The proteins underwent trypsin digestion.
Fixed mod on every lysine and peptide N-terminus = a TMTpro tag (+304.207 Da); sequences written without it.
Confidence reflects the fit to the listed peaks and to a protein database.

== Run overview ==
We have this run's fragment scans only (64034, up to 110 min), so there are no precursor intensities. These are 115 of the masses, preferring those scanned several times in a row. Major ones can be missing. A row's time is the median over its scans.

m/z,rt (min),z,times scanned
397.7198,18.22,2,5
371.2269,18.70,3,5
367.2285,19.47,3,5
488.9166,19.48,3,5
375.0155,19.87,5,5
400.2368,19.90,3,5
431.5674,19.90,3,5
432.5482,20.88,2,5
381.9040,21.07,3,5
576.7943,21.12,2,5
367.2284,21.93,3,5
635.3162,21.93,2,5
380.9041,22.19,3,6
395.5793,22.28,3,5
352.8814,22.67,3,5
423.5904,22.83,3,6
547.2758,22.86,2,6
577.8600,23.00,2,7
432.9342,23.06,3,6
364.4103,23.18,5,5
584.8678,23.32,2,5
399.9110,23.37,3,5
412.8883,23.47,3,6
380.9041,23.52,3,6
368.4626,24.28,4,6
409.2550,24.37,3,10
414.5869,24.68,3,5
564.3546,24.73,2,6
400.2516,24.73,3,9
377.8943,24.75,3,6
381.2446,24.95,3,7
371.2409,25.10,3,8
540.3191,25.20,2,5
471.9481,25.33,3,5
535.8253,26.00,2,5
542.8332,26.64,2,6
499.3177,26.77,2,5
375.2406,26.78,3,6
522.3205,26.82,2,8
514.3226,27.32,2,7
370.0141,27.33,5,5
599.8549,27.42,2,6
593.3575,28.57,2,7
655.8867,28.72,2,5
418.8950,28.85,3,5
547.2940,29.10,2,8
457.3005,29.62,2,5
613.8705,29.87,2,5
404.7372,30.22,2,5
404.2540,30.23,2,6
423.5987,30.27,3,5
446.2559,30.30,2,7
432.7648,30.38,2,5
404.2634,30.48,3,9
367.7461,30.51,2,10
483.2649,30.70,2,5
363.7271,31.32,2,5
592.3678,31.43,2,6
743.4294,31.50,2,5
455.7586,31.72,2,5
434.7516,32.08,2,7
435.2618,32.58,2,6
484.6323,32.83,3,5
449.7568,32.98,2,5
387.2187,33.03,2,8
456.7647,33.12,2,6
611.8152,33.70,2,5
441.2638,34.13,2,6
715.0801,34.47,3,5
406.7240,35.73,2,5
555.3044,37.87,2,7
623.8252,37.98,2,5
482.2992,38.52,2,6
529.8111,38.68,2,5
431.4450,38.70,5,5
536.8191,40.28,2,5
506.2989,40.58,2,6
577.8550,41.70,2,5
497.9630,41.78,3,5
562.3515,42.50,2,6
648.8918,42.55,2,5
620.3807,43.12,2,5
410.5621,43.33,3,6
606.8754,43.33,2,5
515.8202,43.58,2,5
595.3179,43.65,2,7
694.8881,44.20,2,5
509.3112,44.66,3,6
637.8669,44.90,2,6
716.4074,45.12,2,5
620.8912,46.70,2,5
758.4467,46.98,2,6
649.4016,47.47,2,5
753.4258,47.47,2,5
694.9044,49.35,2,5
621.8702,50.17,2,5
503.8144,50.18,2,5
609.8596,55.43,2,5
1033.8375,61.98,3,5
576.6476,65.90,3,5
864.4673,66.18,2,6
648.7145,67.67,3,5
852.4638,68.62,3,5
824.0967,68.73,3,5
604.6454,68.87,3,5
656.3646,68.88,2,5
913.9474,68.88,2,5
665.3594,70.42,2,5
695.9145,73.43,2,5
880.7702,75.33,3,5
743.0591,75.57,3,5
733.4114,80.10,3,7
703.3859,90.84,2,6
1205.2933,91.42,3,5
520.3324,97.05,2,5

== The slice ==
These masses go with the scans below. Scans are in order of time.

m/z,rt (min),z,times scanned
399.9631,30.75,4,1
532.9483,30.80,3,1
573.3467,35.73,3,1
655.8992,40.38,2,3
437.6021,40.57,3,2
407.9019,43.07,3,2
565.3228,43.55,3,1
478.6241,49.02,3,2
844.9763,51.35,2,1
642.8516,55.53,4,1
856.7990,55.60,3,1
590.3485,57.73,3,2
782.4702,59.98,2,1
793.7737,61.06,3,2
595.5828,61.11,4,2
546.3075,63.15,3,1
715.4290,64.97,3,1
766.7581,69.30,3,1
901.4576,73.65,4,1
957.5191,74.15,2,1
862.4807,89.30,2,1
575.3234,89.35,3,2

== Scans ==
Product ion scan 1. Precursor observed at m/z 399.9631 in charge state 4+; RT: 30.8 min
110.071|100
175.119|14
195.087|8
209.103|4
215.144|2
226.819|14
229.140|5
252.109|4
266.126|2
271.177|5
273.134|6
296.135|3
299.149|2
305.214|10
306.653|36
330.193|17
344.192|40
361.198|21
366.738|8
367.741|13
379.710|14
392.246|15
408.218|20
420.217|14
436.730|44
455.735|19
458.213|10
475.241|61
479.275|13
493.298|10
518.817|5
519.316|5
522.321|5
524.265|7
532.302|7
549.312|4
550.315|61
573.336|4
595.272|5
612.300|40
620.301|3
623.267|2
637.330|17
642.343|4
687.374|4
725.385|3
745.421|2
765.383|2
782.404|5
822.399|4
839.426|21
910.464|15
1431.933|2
Interpretation: STGHAGGIHNWR (confidence 0.99)
Peak labels:
y_1: 175.119
y_2: 361.198
y_3: 475.241
y_4: 612.300
y_4^2+: 306.653
y_5: 725.385
y_6: 782.404
y_7: 839.426
y_7^2+: 420.217
y_8: 910.464
y_8^2+: 455.735
y_9^2+: 524.265
b_1: 392.246
b_2: 493.298
b_3: 550.315
b_4: 687.374
b_4^2+: 344.192
b_5^2+: 379.710
b_6^2+: 408.218
b_7^2+: 436.730
y_3-NH3: 458.213
y_4-NH3: 595.272
y_6-NH3: 765.383
y_7-NH3: 822.399
b_3-H2O: 532.302
a_3: 522.321
int. GH: 195.087
int. HA: 209.103
int. HN: 252.109
int. GHA: 266.126
int. TGH: 296.135
immonium H: 110.071
cleaved tag: 305.214

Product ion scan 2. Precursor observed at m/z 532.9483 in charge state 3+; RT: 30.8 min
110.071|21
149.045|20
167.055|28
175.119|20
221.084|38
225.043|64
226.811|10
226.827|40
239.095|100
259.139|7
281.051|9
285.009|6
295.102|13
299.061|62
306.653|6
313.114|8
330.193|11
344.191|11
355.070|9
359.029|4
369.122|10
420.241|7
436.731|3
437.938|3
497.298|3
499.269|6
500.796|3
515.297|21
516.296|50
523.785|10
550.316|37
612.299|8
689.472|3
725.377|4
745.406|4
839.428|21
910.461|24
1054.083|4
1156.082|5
Same neutral mass as scan 1, at another charge and at about the same time. Shared peaks include scan 1's b_4^2+, b_7^2+, y_1, y_4, y_4^2+, y_5, y_7 and y_8.
Interpretation: STGHAGGIHNWR (confidence 0.99)
Peak labels:
y_1: 175.119
y_4: 612.299
y_4^2+: 306.653
y_5: 725.377
y_7: 839.428
y_8: 910.461
b_3: 550.316
b_4^2+: 344.191
b_7^2+: 436.731
immonium H: 110.071

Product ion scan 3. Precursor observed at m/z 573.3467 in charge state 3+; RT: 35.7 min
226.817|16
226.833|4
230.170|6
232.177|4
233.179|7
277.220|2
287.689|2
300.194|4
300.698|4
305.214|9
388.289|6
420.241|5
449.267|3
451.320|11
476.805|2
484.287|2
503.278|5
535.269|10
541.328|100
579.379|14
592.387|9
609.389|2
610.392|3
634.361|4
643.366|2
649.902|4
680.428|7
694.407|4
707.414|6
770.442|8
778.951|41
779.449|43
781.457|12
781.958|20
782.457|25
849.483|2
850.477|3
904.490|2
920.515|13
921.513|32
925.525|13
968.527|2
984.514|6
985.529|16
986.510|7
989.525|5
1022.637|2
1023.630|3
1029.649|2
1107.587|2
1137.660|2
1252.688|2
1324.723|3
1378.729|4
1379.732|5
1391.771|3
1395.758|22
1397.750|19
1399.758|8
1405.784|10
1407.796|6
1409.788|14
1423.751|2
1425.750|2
Interpretation: DDKATQK (confidence 0.90)
Peak labels:
y_1: 451.320
y_2: 579.379
y_3: 680.428
y_5^2+: 592.387
y_6^2+: 649.902
b_1: 420.241
b_2: 535.269
b_3^2+: 484.287
b_6^2+: 634.361
cleaved tag: 305.214

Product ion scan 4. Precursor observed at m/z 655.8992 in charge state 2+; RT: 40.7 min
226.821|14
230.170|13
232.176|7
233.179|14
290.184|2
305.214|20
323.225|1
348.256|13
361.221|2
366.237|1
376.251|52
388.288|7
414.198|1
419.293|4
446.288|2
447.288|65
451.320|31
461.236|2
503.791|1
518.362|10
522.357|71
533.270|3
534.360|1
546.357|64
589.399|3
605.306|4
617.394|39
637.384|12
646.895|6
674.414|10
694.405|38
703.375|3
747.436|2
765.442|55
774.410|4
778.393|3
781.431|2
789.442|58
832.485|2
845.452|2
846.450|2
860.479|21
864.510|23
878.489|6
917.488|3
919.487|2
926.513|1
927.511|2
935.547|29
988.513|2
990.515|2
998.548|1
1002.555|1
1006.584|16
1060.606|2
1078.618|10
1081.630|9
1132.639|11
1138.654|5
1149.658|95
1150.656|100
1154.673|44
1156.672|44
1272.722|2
Interpretation: AAVAGDAK (confidence 0.99)
Peak labels:
y_1: 451.320
y_2: 522.357
y_3: 637.384
y_4: 694.405
y_5: 765.442
y_6: 864.510
y_7: 935.547
b_1: 376.251
b_2: 447.288
b_3: 546.357
b_4: 617.394
b_5: 674.414
b_6: 789.442
b_7: 860.479
y_5-H2O: 747.436
a_1: 348.256
a_2: 419.293
a_3: 518.362
a_4: 589.399
a_7: 832.485
parent-H2O^2+: 646.895
cleaved tag: 305.214

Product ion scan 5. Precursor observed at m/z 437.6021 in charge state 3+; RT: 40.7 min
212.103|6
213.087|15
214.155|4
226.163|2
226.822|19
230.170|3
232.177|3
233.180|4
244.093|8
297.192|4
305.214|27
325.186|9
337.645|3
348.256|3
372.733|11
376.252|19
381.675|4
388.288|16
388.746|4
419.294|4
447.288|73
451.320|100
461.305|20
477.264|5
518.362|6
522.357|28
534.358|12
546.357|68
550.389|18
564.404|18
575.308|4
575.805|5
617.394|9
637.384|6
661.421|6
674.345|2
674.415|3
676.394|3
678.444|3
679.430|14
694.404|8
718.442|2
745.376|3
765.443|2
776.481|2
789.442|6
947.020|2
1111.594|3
The same neutral mass as scan 4, at another charge and at about the same time. Recurring here: scan 4's b_4, b_5, b_6, y_1, y_2, y_3, y_4 and y_5.
Interpretation: AAVAGDAK (confidence 0.99)
Peak labels:
y_1: 451.320
y_1^2+: 226.163
y_2: 522.357
y_3: 637.384
y_4: 694.404
y_5: 765.443
b_1: 376.252
b_2: 447.288
b_3: 546.357
b_4: 617.394
b_5: 674.415
b_6: 789.442
y_4-H2O: 676.394
a_1: 348.256
a_2: 419.294
a_3: 518.362
int. AGD: 244.093
cleaved tag: 305.214

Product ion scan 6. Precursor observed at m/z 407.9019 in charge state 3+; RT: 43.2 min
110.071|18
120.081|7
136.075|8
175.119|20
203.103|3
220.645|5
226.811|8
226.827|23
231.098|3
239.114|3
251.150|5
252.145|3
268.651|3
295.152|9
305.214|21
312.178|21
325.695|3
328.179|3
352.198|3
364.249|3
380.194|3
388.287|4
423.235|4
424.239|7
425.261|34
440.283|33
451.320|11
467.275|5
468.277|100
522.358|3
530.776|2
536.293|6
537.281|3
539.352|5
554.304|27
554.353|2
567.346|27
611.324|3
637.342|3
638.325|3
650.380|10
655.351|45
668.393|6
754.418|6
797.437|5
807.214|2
Interpretation: YVTELHR (confidence 0.99)
Peak labels:
y_1: 175.119
y_2: 312.178
y_3: 425.261
y_4: 554.304
y_5: 655.351
y_5^2+: 328.179
y_6: 754.418
y_6^3+: 252.145
b_1: 468.277
b_2: 567.346
b_3: 668.393
b_4: 797.437
y_2-NH3: 295.152
y_4-H2O: 536.293
y_4-NH3: 537.281
y_4-H2O^2+: 268.651
y_5-H2O: 637.342
y_5-NH3: 638.325
b_3-H2O: 650.380
a_1: 440.283
a_2: 539.352
int. TE-CO: 203.103
int. TE: 231.098
int. LH: 251.150
int. ELH: 380.194
immonium H: 110.071
immonium Y: 136.075
cleaved tag: 305.214

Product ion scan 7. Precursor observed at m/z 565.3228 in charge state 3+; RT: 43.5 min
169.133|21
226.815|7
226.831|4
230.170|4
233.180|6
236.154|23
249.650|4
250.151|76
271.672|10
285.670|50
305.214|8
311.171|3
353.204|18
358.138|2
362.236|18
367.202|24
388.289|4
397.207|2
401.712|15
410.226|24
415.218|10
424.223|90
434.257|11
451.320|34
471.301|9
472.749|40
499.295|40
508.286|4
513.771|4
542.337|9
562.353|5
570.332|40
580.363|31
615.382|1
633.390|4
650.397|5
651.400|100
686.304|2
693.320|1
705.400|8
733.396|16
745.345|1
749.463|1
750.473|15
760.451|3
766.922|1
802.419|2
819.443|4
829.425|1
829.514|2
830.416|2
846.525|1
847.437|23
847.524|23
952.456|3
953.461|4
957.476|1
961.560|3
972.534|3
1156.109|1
Interpretation: GHAYNPVAEK (confidence 0.99)
Peak labels:
y_1: 451.320
y_2: 580.363
y_3: 651.400
y_4: 750.473
y_5: 847.524
y_6: 961.560
b_1: 362.236
b_2: 499.295
b_2^2+: 250.151
b_3: 570.332
b_3^2+: 285.670
b_4: 733.396
b_4^2+: 367.202
b_5: 847.437
b_5^2+: 424.223
b_6^2+: 472.749
y_2-H2O: 562.353
y_3-H2O: 633.390
y_5-H2O: 829.514
b_5-H2O: 829.425
b_5-NH3: 830.416
b_5-H2O^2+: 415.218
b_7-NH3^2+: 513.771
a_2: 471.301
a_3: 542.337
a_4: 705.400
a_5: 819.443
int. NPV: 311.171
int. PVAE: 397.207
cleaved tag: 305.214

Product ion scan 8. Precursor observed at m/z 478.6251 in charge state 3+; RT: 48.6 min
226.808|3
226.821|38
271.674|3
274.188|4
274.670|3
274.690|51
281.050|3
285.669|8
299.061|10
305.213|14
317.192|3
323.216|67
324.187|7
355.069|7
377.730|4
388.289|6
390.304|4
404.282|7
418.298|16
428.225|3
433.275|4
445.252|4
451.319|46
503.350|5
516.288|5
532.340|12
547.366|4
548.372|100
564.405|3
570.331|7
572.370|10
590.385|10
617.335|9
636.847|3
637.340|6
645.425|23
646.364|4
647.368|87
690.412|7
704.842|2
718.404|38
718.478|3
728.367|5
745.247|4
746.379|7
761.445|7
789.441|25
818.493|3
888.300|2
Interpretation: INDAAPPK (confidence 0.99)
Peak labels:
y_1: 451.319
y_2: 548.372
y_2^2+: 274.690
y_3: 645.425
y_3^2+: 323.216
b_1: 418.298
b_2: 532.340
b_3: 647.368
b_4: 718.404
b_5: 789.441
a_1: 390.304
a_4: 690.412
a_5: 761.445
cleaved tag: 305.213

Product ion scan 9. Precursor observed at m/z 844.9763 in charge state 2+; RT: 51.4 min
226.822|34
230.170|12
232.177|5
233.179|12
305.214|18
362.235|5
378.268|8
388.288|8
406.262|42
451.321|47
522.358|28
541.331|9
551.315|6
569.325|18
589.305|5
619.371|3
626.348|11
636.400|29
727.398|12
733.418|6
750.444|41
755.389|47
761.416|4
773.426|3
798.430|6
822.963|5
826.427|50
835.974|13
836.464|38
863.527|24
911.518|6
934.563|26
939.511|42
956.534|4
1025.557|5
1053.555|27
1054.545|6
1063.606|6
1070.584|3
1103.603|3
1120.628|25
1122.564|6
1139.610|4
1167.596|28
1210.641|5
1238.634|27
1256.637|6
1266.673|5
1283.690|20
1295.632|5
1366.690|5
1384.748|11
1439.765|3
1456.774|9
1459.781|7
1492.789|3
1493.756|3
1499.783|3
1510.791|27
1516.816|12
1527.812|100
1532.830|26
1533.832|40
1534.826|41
Interpretation: TYGEALNNAK (confidence 0.99)
Peak labels:
y_1: 451.321
y_2: 522.358
y_3: 636.400
y_4: 750.444
y_5: 863.527
y_6: 934.563
y_7: 1063.606
y_8: 1120.628
y_9: 1283.690
b_1: 406.262
b_2: 569.325
b_3: 626.348
b_4: 755.389
b_5: 826.427
b_6: 939.511
b_7: 1053.555
b_8: 1167.596
b_9: 1238.634
y_3-NH3: 619.371
y_4-NH3: 733.418
y_8-NH3: 1103.603
y_9-NH3: 1266.673
b_2-H2O: 551.315
a_1: 378.268
a_2: 541.331
a_4: 727.398
a_5: 798.430
a_6: 911.518
a_7: 1025.557
a_8: 1139.610
a_9: 1210.641
parent-H2O^2+: 835.974
parent-NH3^2+: 836.464
cleaved tag: 305.214

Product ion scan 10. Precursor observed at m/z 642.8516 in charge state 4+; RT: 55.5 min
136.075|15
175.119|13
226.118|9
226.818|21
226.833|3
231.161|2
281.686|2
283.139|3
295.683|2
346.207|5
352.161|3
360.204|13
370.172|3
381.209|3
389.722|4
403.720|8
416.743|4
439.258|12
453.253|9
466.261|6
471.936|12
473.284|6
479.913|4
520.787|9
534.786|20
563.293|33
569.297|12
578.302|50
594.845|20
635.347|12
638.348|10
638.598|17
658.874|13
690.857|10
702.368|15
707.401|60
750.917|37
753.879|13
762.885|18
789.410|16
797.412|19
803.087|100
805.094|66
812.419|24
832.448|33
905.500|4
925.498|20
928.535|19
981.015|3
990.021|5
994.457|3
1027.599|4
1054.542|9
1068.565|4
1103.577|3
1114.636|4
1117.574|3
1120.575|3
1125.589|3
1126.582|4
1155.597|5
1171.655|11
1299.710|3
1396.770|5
Interpretation: REESVYSPQGSVLLRPQYR (confidence 0.99)
Peak labels:
y_1: 175.119
y_4: 563.293
y_6^2+: 416.743
y_7^2+: 473.284
y_10^2+: 594.845
y_11^2+: 658.874
y_12^2+: 707.401
y_12^3+: 471.936
y_13^2+: 750.917
y_14^2+: 832.448
y_17^2+: 990.021
y_18^2+: 1054.542
b_1^2+: 231.161
b_2^2+: 295.683
b_3^2+: 360.204
b_4^2+: 403.720
b_5: 905.500
b_5^2+: 453.253
b_6: 1068.565
b_6^2+: 534.786
b_7: 1155.597
b_7^2+: 578.302
b_9^2+: 690.857
b_11^2+: 762.885
b_12^2+: 812.419
b_14^2+: 925.498
y_7-NH3: 928.535
y_8-NH3: 1027.599
y_9-NH3: 1114.636
y_10-NH3: 1171.655
y_11-NH3: 1299.710
y_12-NH3: 1396.770
y_17-H2O^2+: 981.015
b_3-NH3: 702.368
b_4-NH3: 789.410
b_7-H2O^2+: 569.297
b_11-H2O^2+: 753.879
parent-H2O^4+: 638.348
parent-NH3^4+: 638.598
int. PQ: 226.118
int. PQG: 283.139
int. SPQG: 370.172
immonium Y: 136.075

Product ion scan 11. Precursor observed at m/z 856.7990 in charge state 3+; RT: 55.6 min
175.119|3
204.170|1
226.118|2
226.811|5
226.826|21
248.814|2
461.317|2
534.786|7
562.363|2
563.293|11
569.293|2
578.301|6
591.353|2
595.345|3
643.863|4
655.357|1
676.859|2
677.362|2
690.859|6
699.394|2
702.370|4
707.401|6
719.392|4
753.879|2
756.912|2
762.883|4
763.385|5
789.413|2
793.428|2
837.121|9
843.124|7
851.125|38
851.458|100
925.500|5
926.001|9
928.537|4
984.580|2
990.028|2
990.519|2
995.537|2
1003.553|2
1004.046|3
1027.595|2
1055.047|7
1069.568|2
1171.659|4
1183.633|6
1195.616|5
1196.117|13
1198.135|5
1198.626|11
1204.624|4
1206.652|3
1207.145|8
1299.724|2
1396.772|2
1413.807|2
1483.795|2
The same neutral mass as scan 10, in a different charge state and at about the same time. Shared peaks include scan 10's b_7^2+, b_9^2+, b_11^2+, b_14^2+, y_1, y_4, y_12^2+ and y_17^2+.
Interpretation: REESVYSPQGSVLLRPQYR (confidence 0.99)
Peak labels:
y_1: 175.119
y_4: 563.293
y_12: 1413.807
y_12^2+: 707.401
y_17^2+: 990.028
b_1: 461.317
b_3: 719.392
b_6^2+: 534.786
b_7^2+: 578.301
b_9^2+: 690.859
b_11^2+: 762.883
b_14^2+: 925.500
b_15^2+: 1003.553
y_7-NH3: 928.537
y_8-NH3: 1027.595
y_10-NH3: 1171.659
y_11-NH3: 1299.724
y_12-NH3: 1396.772
y_13-NH3: 1483.795
b_3-NH3: 702.370
b_4-NH3: 789.413
b_7-H2O^2+: 569.293
b_11-H2O^2+: 753.879
a_2: 562.363
parent-NH3^3+: 851.125
b_11^2+ isotope: 763.385
parent-NH3^3+ isotope: 851.458
b_14^2+ isotope: 926.001
b_15^2+ isotope: 1004.046

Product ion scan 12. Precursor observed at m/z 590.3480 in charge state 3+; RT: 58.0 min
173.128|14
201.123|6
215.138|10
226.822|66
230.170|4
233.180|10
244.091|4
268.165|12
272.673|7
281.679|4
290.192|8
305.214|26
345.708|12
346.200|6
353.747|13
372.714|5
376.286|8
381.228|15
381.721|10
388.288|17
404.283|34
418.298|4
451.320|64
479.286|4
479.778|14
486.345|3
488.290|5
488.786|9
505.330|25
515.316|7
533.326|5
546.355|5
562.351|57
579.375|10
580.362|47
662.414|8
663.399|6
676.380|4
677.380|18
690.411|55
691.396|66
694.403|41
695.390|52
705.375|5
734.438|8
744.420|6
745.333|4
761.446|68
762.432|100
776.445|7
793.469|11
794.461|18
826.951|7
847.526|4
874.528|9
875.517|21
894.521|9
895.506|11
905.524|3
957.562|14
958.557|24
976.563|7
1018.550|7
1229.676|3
Interpretation: VTGQ[Deamidated]ALTVNEK (confidence 0.80) / VTGQALTVN[Deamidated]EK (confidence 0.10)
Peak labels for the first candidate:
y_1: 451.320
y_2: 580.362
y_3: 694.403
y_4: 793.469
y_5: 894.521
b_1: 404.283
b_2: 505.330
b_3: 562.351
b_4: 691.396
b_5: 762.432
b_6: 875.517
b_7: 976.563
y_2-H2O^2+: 281.679
y_3-NH3: 677.380
y_4-NH3: 776.445
b_5-H2O: 744.420
b_7-H2O: 958.557
a_1: 376.286
a_4: 663.399
a_5: 734.438
a_6: 847.526
int. TV-CO: 173.128
int. TV: 201.123
int. LT: 215.138
int. NE: 244.091
cleaved tag: 305.214

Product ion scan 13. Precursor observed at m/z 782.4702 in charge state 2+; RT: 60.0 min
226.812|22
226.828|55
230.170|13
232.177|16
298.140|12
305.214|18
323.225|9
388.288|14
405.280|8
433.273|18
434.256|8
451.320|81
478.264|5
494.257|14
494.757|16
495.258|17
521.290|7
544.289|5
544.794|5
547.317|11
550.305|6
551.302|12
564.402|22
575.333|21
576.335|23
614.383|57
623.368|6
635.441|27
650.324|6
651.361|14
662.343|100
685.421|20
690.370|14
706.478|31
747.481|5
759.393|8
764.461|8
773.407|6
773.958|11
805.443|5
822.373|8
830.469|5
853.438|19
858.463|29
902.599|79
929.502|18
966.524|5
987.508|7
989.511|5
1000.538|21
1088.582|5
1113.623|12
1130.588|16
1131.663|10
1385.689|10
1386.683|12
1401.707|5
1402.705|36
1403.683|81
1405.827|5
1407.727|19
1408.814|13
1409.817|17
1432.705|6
Interpretation: QNDPVAALK (confidence 0.99)
Peak labels:
y_1: 451.320
y_2: 564.402
y_3: 635.441
y_4: 706.478
y_6: 902.599
y_8: 1131.663
b_1: 433.273
b_2: 547.317
b_3: 662.343
b_4: 759.393
b_5: 858.463
b_6: 929.502
b_7: 1000.538
b_8: 1113.623
a_1: 405.280
a_5: 830.469
parent-NH3^2+: 773.958
cleaved tag: 305.214

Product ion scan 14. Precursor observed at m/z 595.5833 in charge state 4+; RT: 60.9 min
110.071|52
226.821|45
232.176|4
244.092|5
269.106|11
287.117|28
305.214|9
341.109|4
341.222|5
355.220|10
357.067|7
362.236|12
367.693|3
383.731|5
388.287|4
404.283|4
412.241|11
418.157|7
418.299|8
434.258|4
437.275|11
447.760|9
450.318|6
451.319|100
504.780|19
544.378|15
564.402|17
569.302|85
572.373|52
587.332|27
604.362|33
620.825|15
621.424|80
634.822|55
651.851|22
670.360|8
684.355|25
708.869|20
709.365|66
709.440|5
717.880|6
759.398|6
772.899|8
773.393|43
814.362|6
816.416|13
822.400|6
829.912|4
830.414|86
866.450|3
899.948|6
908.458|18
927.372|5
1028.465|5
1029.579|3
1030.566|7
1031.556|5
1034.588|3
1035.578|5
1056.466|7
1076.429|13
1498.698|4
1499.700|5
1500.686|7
Interpretation: LADLRGQN[Deamidated]EDQNVGIK (confidence 0.65) / LADLRGQ[Deamidated]NEDQNVGIK (confidence 0.30)
Peak labels for the first candidate:
y_1: 451.319
y_2: 564.402
y_3: 621.424
b_1: 418.299
b_3: 604.362
b_5^2+: 437.275
b_8^2+: 587.332
b_9^2+: 651.851
b_10^2+: 709.365
b_11^2+: 773.393
b_12^2+: 830.414
b_14^2+: 908.458
b_14-NH3^2+: 899.948
int. QN[Deamidated]: 244.092
cleaved tag: 305.214

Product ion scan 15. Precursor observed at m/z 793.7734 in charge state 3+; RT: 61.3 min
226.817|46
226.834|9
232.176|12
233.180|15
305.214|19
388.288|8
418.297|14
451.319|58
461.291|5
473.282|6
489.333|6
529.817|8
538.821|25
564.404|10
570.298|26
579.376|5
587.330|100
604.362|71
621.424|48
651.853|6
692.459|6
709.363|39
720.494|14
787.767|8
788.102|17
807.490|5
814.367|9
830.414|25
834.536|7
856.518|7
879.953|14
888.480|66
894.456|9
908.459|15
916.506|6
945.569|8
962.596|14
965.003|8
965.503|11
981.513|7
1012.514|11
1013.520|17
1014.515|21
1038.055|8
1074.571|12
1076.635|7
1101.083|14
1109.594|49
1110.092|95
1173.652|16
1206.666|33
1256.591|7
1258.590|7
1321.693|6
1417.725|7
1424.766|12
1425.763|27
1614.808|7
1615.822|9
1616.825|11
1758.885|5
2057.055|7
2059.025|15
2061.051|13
Interpretation: LADLRGQN[Deamidated]EDQNVGIK (confidence 0.99)
Peak labels:
y_1: 451.319
y_2: 564.404
y_3: 621.424
y_4: 720.494
y_5: 834.536
y_6: 962.596
y_8: 1206.666
y_9: 1321.693
y_13^2+: 888.480
y_15^2+: 981.513
b_1: 418.297
b_2: 489.333
b_3: 604.362
b_7^2+: 529.817
b_8: 1173.652
b_8^2+: 587.330
b_9^2+: 651.853
b_10: 1417.725
b_10^2+: 709.363
b_12^2+: 830.414
b_13: 1758.885
b_13^2+: 879.953
b_14^2+: 908.459
b_15^2+: 965.003
y_6-NH3: 945.569
y_6-NH3^2+: 473.282
b_5-NH3: 856.518
parent-H2O^3+: 787.767
parent-NH3^3+: 788.102
cleaved tag: 305.214
b_15^2+ isotope: 965.503

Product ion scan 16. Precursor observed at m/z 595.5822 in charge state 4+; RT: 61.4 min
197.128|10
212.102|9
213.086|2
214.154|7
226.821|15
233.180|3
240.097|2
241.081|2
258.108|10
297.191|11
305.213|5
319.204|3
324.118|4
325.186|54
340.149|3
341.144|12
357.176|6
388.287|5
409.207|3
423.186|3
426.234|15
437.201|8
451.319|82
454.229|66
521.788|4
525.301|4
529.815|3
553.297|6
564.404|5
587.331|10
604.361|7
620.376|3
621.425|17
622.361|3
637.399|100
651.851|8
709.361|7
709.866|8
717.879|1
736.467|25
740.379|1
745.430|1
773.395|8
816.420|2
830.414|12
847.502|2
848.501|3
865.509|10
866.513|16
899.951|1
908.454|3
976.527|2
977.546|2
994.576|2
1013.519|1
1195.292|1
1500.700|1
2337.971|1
Same neutral mass as scan 15, at another charge and at about the same time. Recurring here: that scan's b_8^2+, b_9^2+, b_10^2+, b_12^2+, b_14^2+, y_1, y_2 and y_3.
Interpretation: LADLRGQN[Deamidated]EDQNVGIK (confidence 0.90) / LADLRGQ[Deamidated]NEDQNVGIK (confidence 0.05)
Peak labels for the first candidate:
y_1: 451.319
y_2: 564.404
y_3: 621.425
b_3: 604.361
b_7^2+: 529.815
b_8^2+: 587.331
b_9^2+: 651.851
b_10^2+: 709.361
b_11^2+: 773.395
b_12^2+: 830.414
b_14^2+: 908.454
b_14-NH3^2+: 899.951
cleaved tag: 305.213
b_10^2+ isotope: 709.866

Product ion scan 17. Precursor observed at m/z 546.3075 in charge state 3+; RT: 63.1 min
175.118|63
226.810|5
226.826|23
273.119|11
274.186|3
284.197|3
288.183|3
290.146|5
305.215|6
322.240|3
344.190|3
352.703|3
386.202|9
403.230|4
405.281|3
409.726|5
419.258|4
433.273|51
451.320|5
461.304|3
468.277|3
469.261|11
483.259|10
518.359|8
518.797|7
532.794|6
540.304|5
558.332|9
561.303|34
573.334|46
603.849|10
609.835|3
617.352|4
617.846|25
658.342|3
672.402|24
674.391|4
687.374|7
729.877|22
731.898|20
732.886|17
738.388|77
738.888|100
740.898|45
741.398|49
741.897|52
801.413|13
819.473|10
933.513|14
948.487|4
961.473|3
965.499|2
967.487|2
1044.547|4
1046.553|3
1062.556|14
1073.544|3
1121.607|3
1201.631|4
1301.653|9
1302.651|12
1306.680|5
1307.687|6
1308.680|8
Interpretation: NRENFVGLLDR (confidence 0.99)
Peak labels:
y_1: 175.118
y_2: 290.146
y_3: 403.230
y_5: 573.334
y_6: 672.402
y_7: 819.473
y_8: 933.513
y_9: 1062.556
y_10^2+: 609.835
b_1: 419.258
b_2^2+: 288.183
b_3^2+: 352.703
b_4^2+: 409.726
b_5^2+: 483.259
b_6^2+: 532.794
b_7: 1121.607
b_7^2+: 561.303
b_8^2+: 617.846
b_9^2+: 674.391
b_10^2+: 731.898
y_2-NH3: 273.119
y_3-NH3: 386.202
y_9-H2O: 1044.547
y_10-NH3: 1201.631
b_2-NH3: 558.332
b_3-NH3: 687.374
b_3-NH3^2+: 344.190
b_4-NH3: 801.413
b_5-NH3: 948.487
parent-H2O^3+: 540.304
int. GLL: 284.197
cleaved tag: 305.215

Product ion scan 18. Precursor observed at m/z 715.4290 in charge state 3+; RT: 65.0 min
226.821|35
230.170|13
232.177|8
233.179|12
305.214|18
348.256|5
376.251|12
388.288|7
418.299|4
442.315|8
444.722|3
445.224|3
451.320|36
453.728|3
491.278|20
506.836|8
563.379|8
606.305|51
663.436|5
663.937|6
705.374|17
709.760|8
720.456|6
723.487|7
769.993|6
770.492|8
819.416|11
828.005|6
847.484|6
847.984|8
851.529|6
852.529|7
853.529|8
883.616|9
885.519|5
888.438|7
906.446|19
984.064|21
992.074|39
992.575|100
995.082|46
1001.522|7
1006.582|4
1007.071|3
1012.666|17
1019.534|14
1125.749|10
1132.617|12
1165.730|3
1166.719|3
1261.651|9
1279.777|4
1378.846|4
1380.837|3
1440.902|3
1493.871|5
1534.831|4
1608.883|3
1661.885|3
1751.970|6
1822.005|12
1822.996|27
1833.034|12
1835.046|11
Interpretation: ADDVNSLIEKK (confidence 0.99)
Peak labels:
y_1: 451.320
y_2: 883.616
y_2^2+: 442.315
y_3: 1012.666
y_3^2+: 506.836
y_4: 1125.749
y_4^2+: 563.379
y_6^2+: 663.436
y_7^2+: 720.456
y_8^2+: 769.993
b_1: 376.251
b_2: 491.278
b_3: 606.305
b_4: 705.374
b_5: 819.416
b_6: 906.446
b_7: 1019.534
b_8: 1132.617
b_9: 1261.651
b_10^2+: 847.484
b_6-H2O: 888.438
b_7-H2O: 1001.522
a_1: 348.256
parent-NH3^3+: 709.760
cleaved tag: 305.214
y_6^2+ isotope: 663.937
y_8^2+ isotope: 770.492
b_10^2+ isotope: 847.984

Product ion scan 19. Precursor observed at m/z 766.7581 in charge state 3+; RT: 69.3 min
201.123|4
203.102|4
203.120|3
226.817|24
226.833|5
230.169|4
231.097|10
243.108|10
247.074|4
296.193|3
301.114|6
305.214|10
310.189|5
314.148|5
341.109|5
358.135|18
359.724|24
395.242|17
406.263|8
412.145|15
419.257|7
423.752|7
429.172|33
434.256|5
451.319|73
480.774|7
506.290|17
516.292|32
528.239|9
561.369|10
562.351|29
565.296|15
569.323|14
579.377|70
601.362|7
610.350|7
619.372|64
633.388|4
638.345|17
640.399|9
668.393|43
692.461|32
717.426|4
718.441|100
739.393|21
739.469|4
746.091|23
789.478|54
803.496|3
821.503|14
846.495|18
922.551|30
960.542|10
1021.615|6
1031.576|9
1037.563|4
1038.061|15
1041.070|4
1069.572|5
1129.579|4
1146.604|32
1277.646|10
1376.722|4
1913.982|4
Interpretation: NSIVAGNADMVTEIQK (confidence 0.99)
Peak labels:
y_1: 451.319
y_2: 579.377
y_3: 692.461
y_4: 821.503
y_5: 922.551
y_6: 1021.615
b_1: 419.257
b_2: 506.290
b_3: 619.372
b_4: 718.441
b_5: 789.478
b_6: 846.495
b_7: 960.542
b_8: 1031.576
b_9: 1146.604
b_10: 1277.646
b_11: 1376.722
y_2-H2O: 561.369
y_2-NH3: 562.351
y_4-H2O: 803.496
b_3-H2O: 601.362
b_9-NH3: 1129.579
int. SI: 201.123
int. TE-CO: 203.102
int. TE: 231.097
int. AGN: 243.108
int. DM: 247.074
int. NAD: 301.114
int. GNAD: 358.135
cleaved tag: 305.214

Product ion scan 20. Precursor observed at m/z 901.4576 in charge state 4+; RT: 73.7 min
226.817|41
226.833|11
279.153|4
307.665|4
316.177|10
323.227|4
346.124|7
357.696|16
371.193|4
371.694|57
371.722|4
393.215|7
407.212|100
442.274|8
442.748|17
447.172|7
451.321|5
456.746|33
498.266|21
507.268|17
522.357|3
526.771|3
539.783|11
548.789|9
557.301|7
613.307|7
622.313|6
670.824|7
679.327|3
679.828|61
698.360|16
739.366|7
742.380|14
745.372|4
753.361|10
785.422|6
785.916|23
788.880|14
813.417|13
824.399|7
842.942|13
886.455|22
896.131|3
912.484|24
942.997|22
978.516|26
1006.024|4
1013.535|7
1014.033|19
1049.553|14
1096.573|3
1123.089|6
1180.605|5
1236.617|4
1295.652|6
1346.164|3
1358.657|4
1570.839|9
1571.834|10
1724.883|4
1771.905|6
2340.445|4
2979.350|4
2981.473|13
Interpretation: HDGQAVTTEDFAAAISNPNNKDFTQFR (confidence 0.99)
Peak labels:
y_5: 698.360
y_10: 1570.839
y_10^2+: 785.916
y_11^2+: 842.942
y_12: 1771.905
y_12^2+: 886.455
y_13^2+: 942.997
y_14^2+: 978.516
y_15^2+: 1014.033
y_16^2+: 1049.553
y_17^2+: 1123.089
y_18^2+: 1180.605
y_20^2+: 1295.652
y_21^2+: 1346.164
b_1: 442.274
b_2: 557.301
b_2^2+: 279.153
b_3^2+: 307.665
b_4: 742.380
b_4^2+: 371.694
b_5: 813.417
b_5^2+: 407.212
b_6: 912.484
b_6^2+: 456.746
b_7: 1013.535
b_7^2+: 507.268
b_9^2+: 622.313
b_10: 1358.657
b_10^2+: 679.828
b_11^2+: 753.361
b_12^2+: 788.880
b_13^2+: 824.399
y_19-NH3^2+: 1236.617
b_7-H2O^2+: 498.266
b_8-H2O: 1096.573
b_8-H2O^2+: 548.789
b_9-H2O^2+: 613.307
b_10-H2O^2+: 670.824
a_5: 785.422
int. TED: 346.124
int. TTED: 447.172
y_10 isotope: 1571.834

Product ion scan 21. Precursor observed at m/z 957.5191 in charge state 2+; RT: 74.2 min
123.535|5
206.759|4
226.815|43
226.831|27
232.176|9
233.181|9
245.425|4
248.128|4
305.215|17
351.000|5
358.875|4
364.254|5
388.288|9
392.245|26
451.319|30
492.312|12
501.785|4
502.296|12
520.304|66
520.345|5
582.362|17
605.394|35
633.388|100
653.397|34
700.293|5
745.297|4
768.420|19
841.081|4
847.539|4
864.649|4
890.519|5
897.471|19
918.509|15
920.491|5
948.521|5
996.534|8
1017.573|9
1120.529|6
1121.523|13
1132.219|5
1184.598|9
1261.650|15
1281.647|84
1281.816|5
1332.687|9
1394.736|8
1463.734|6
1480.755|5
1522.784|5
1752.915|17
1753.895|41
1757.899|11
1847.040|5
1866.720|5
Interpretation: SQLPGMVEDAMK (confidence 0.99)
Peak labels:
y_1: 451.319
y_2: 582.362
y_3: 653.397
y_4: 768.420
y_5: 897.471
y_6: 996.534
y_8: 1184.598
y_9: 1281.647
y_10: 1394.736
y_11: 1522.784
b_1: 392.245
b_2: 520.304
b_3: 633.388
b_6: 918.509
b_7: 1017.573
b_9: 1261.650
b_10: 1332.687
b_11: 1463.734
b_2-H2O: 502.296
a_1: 364.254
a_2: 492.312
a_3: 605.394
parent-H2O^2+: 948.521
cleaved tag: 305.215

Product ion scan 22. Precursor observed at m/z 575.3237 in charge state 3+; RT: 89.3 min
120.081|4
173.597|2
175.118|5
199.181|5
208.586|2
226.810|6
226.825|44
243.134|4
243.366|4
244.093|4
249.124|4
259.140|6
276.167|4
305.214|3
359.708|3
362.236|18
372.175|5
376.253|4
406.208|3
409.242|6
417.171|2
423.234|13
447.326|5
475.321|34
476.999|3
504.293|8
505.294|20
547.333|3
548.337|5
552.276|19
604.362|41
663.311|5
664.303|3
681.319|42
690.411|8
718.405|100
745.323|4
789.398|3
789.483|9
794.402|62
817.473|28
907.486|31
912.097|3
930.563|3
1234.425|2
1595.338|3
Interpretation: GIENVIIEEFTR (confidence 0.99)
Peak labels:
y_1: 175.118
y_2: 276.167
y_3: 423.234
y_4: 552.276
y_5: 681.319
y_6: 794.402
y_7: 907.486
b_1: 362.236
b_2: 475.321
b_3: 604.362
b_4: 718.405
b_5: 817.473
b_6: 930.563
y_2-NH3: 259.140
y_3-NH3: 406.208
y_5-H2O: 663.311
a_2: 447.326
a_4: 690.411
a_5: 789.483
int. IE: 243.134
int. EN: 244.093
int. FT: 249.124
int. IEE: 372.175
immonium F: 120.081
cleaved tag: 305.214

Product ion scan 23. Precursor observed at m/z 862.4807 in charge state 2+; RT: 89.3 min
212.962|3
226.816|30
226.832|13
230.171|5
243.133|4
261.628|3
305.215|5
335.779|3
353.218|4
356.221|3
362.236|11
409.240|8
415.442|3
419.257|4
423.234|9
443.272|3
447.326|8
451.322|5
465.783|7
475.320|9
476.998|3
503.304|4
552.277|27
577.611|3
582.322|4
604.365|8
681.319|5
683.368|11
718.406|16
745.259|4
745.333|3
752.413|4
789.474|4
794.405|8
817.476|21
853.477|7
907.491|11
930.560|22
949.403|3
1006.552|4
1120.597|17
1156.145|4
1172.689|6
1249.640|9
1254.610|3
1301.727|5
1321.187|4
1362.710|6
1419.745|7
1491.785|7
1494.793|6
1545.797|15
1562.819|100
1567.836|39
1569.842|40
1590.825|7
The same neutral mass as scan 22, at another charge and at about the same time. Shared peaks include scan 22's b_4, b_5, b_6, y_3, y_4, y_5, y_6 and y_7.
Interpretation: GIENVIIEEFTR (confidence 0.99)
Peak labels:
y_3: 423.234
y_4: 552.277
y_5: 681.319
y_6: 794.405
y_7: 907.491
y_8: 1006.552
y_9: 1120.597
y_10: 1249.640
y_11: 1362.710
b_1: 362.236
b_2: 475.320
b_3: 604.365
b_4: 718.406
b_5: 817.476
b_6: 930.560
b_8: 1172.689
b_9: 1301.727
a_2: 447.326
a_5: 789.474
parent-H2O^2+: 853.477
cleaved tag: 305.215

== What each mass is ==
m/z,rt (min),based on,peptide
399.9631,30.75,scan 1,STGHAGGIHNWR
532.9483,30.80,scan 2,STGHAGGIHNWR
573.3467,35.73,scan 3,DDKATQK
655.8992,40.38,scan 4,AAVAGDAK
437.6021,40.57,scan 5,AAVAGDAK
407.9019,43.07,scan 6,YVTELHR
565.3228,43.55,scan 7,GHAYNPVAEK
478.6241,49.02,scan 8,INDAAPPK
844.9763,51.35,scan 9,TYGEALNNAK
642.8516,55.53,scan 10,REESVYSPQGSVLLRPQYR
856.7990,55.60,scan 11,REESVYSPQGSVLLRPQYR
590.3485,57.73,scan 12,VTGQ[Deamidated]ALTVNEK (site uncertain)
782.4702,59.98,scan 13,QNDPVAALK
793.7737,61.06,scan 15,LADLRGQN[Deamidated]EDQNVGIK
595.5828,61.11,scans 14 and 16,LADLRGQN[Deamidated]EDQNVGIK (site uncertain)
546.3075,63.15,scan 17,NRENFVGLLDR
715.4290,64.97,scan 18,ADDVNSLIEKK
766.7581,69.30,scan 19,NSIVAGNADMVTEIQK
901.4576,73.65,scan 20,HDGQAVTTEDFAAAISNPNNKDFTQFR
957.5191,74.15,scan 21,SQLPGMVEDAMK
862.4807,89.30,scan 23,GIENVIIEEFTR
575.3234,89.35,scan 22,GIENVIIEEFTR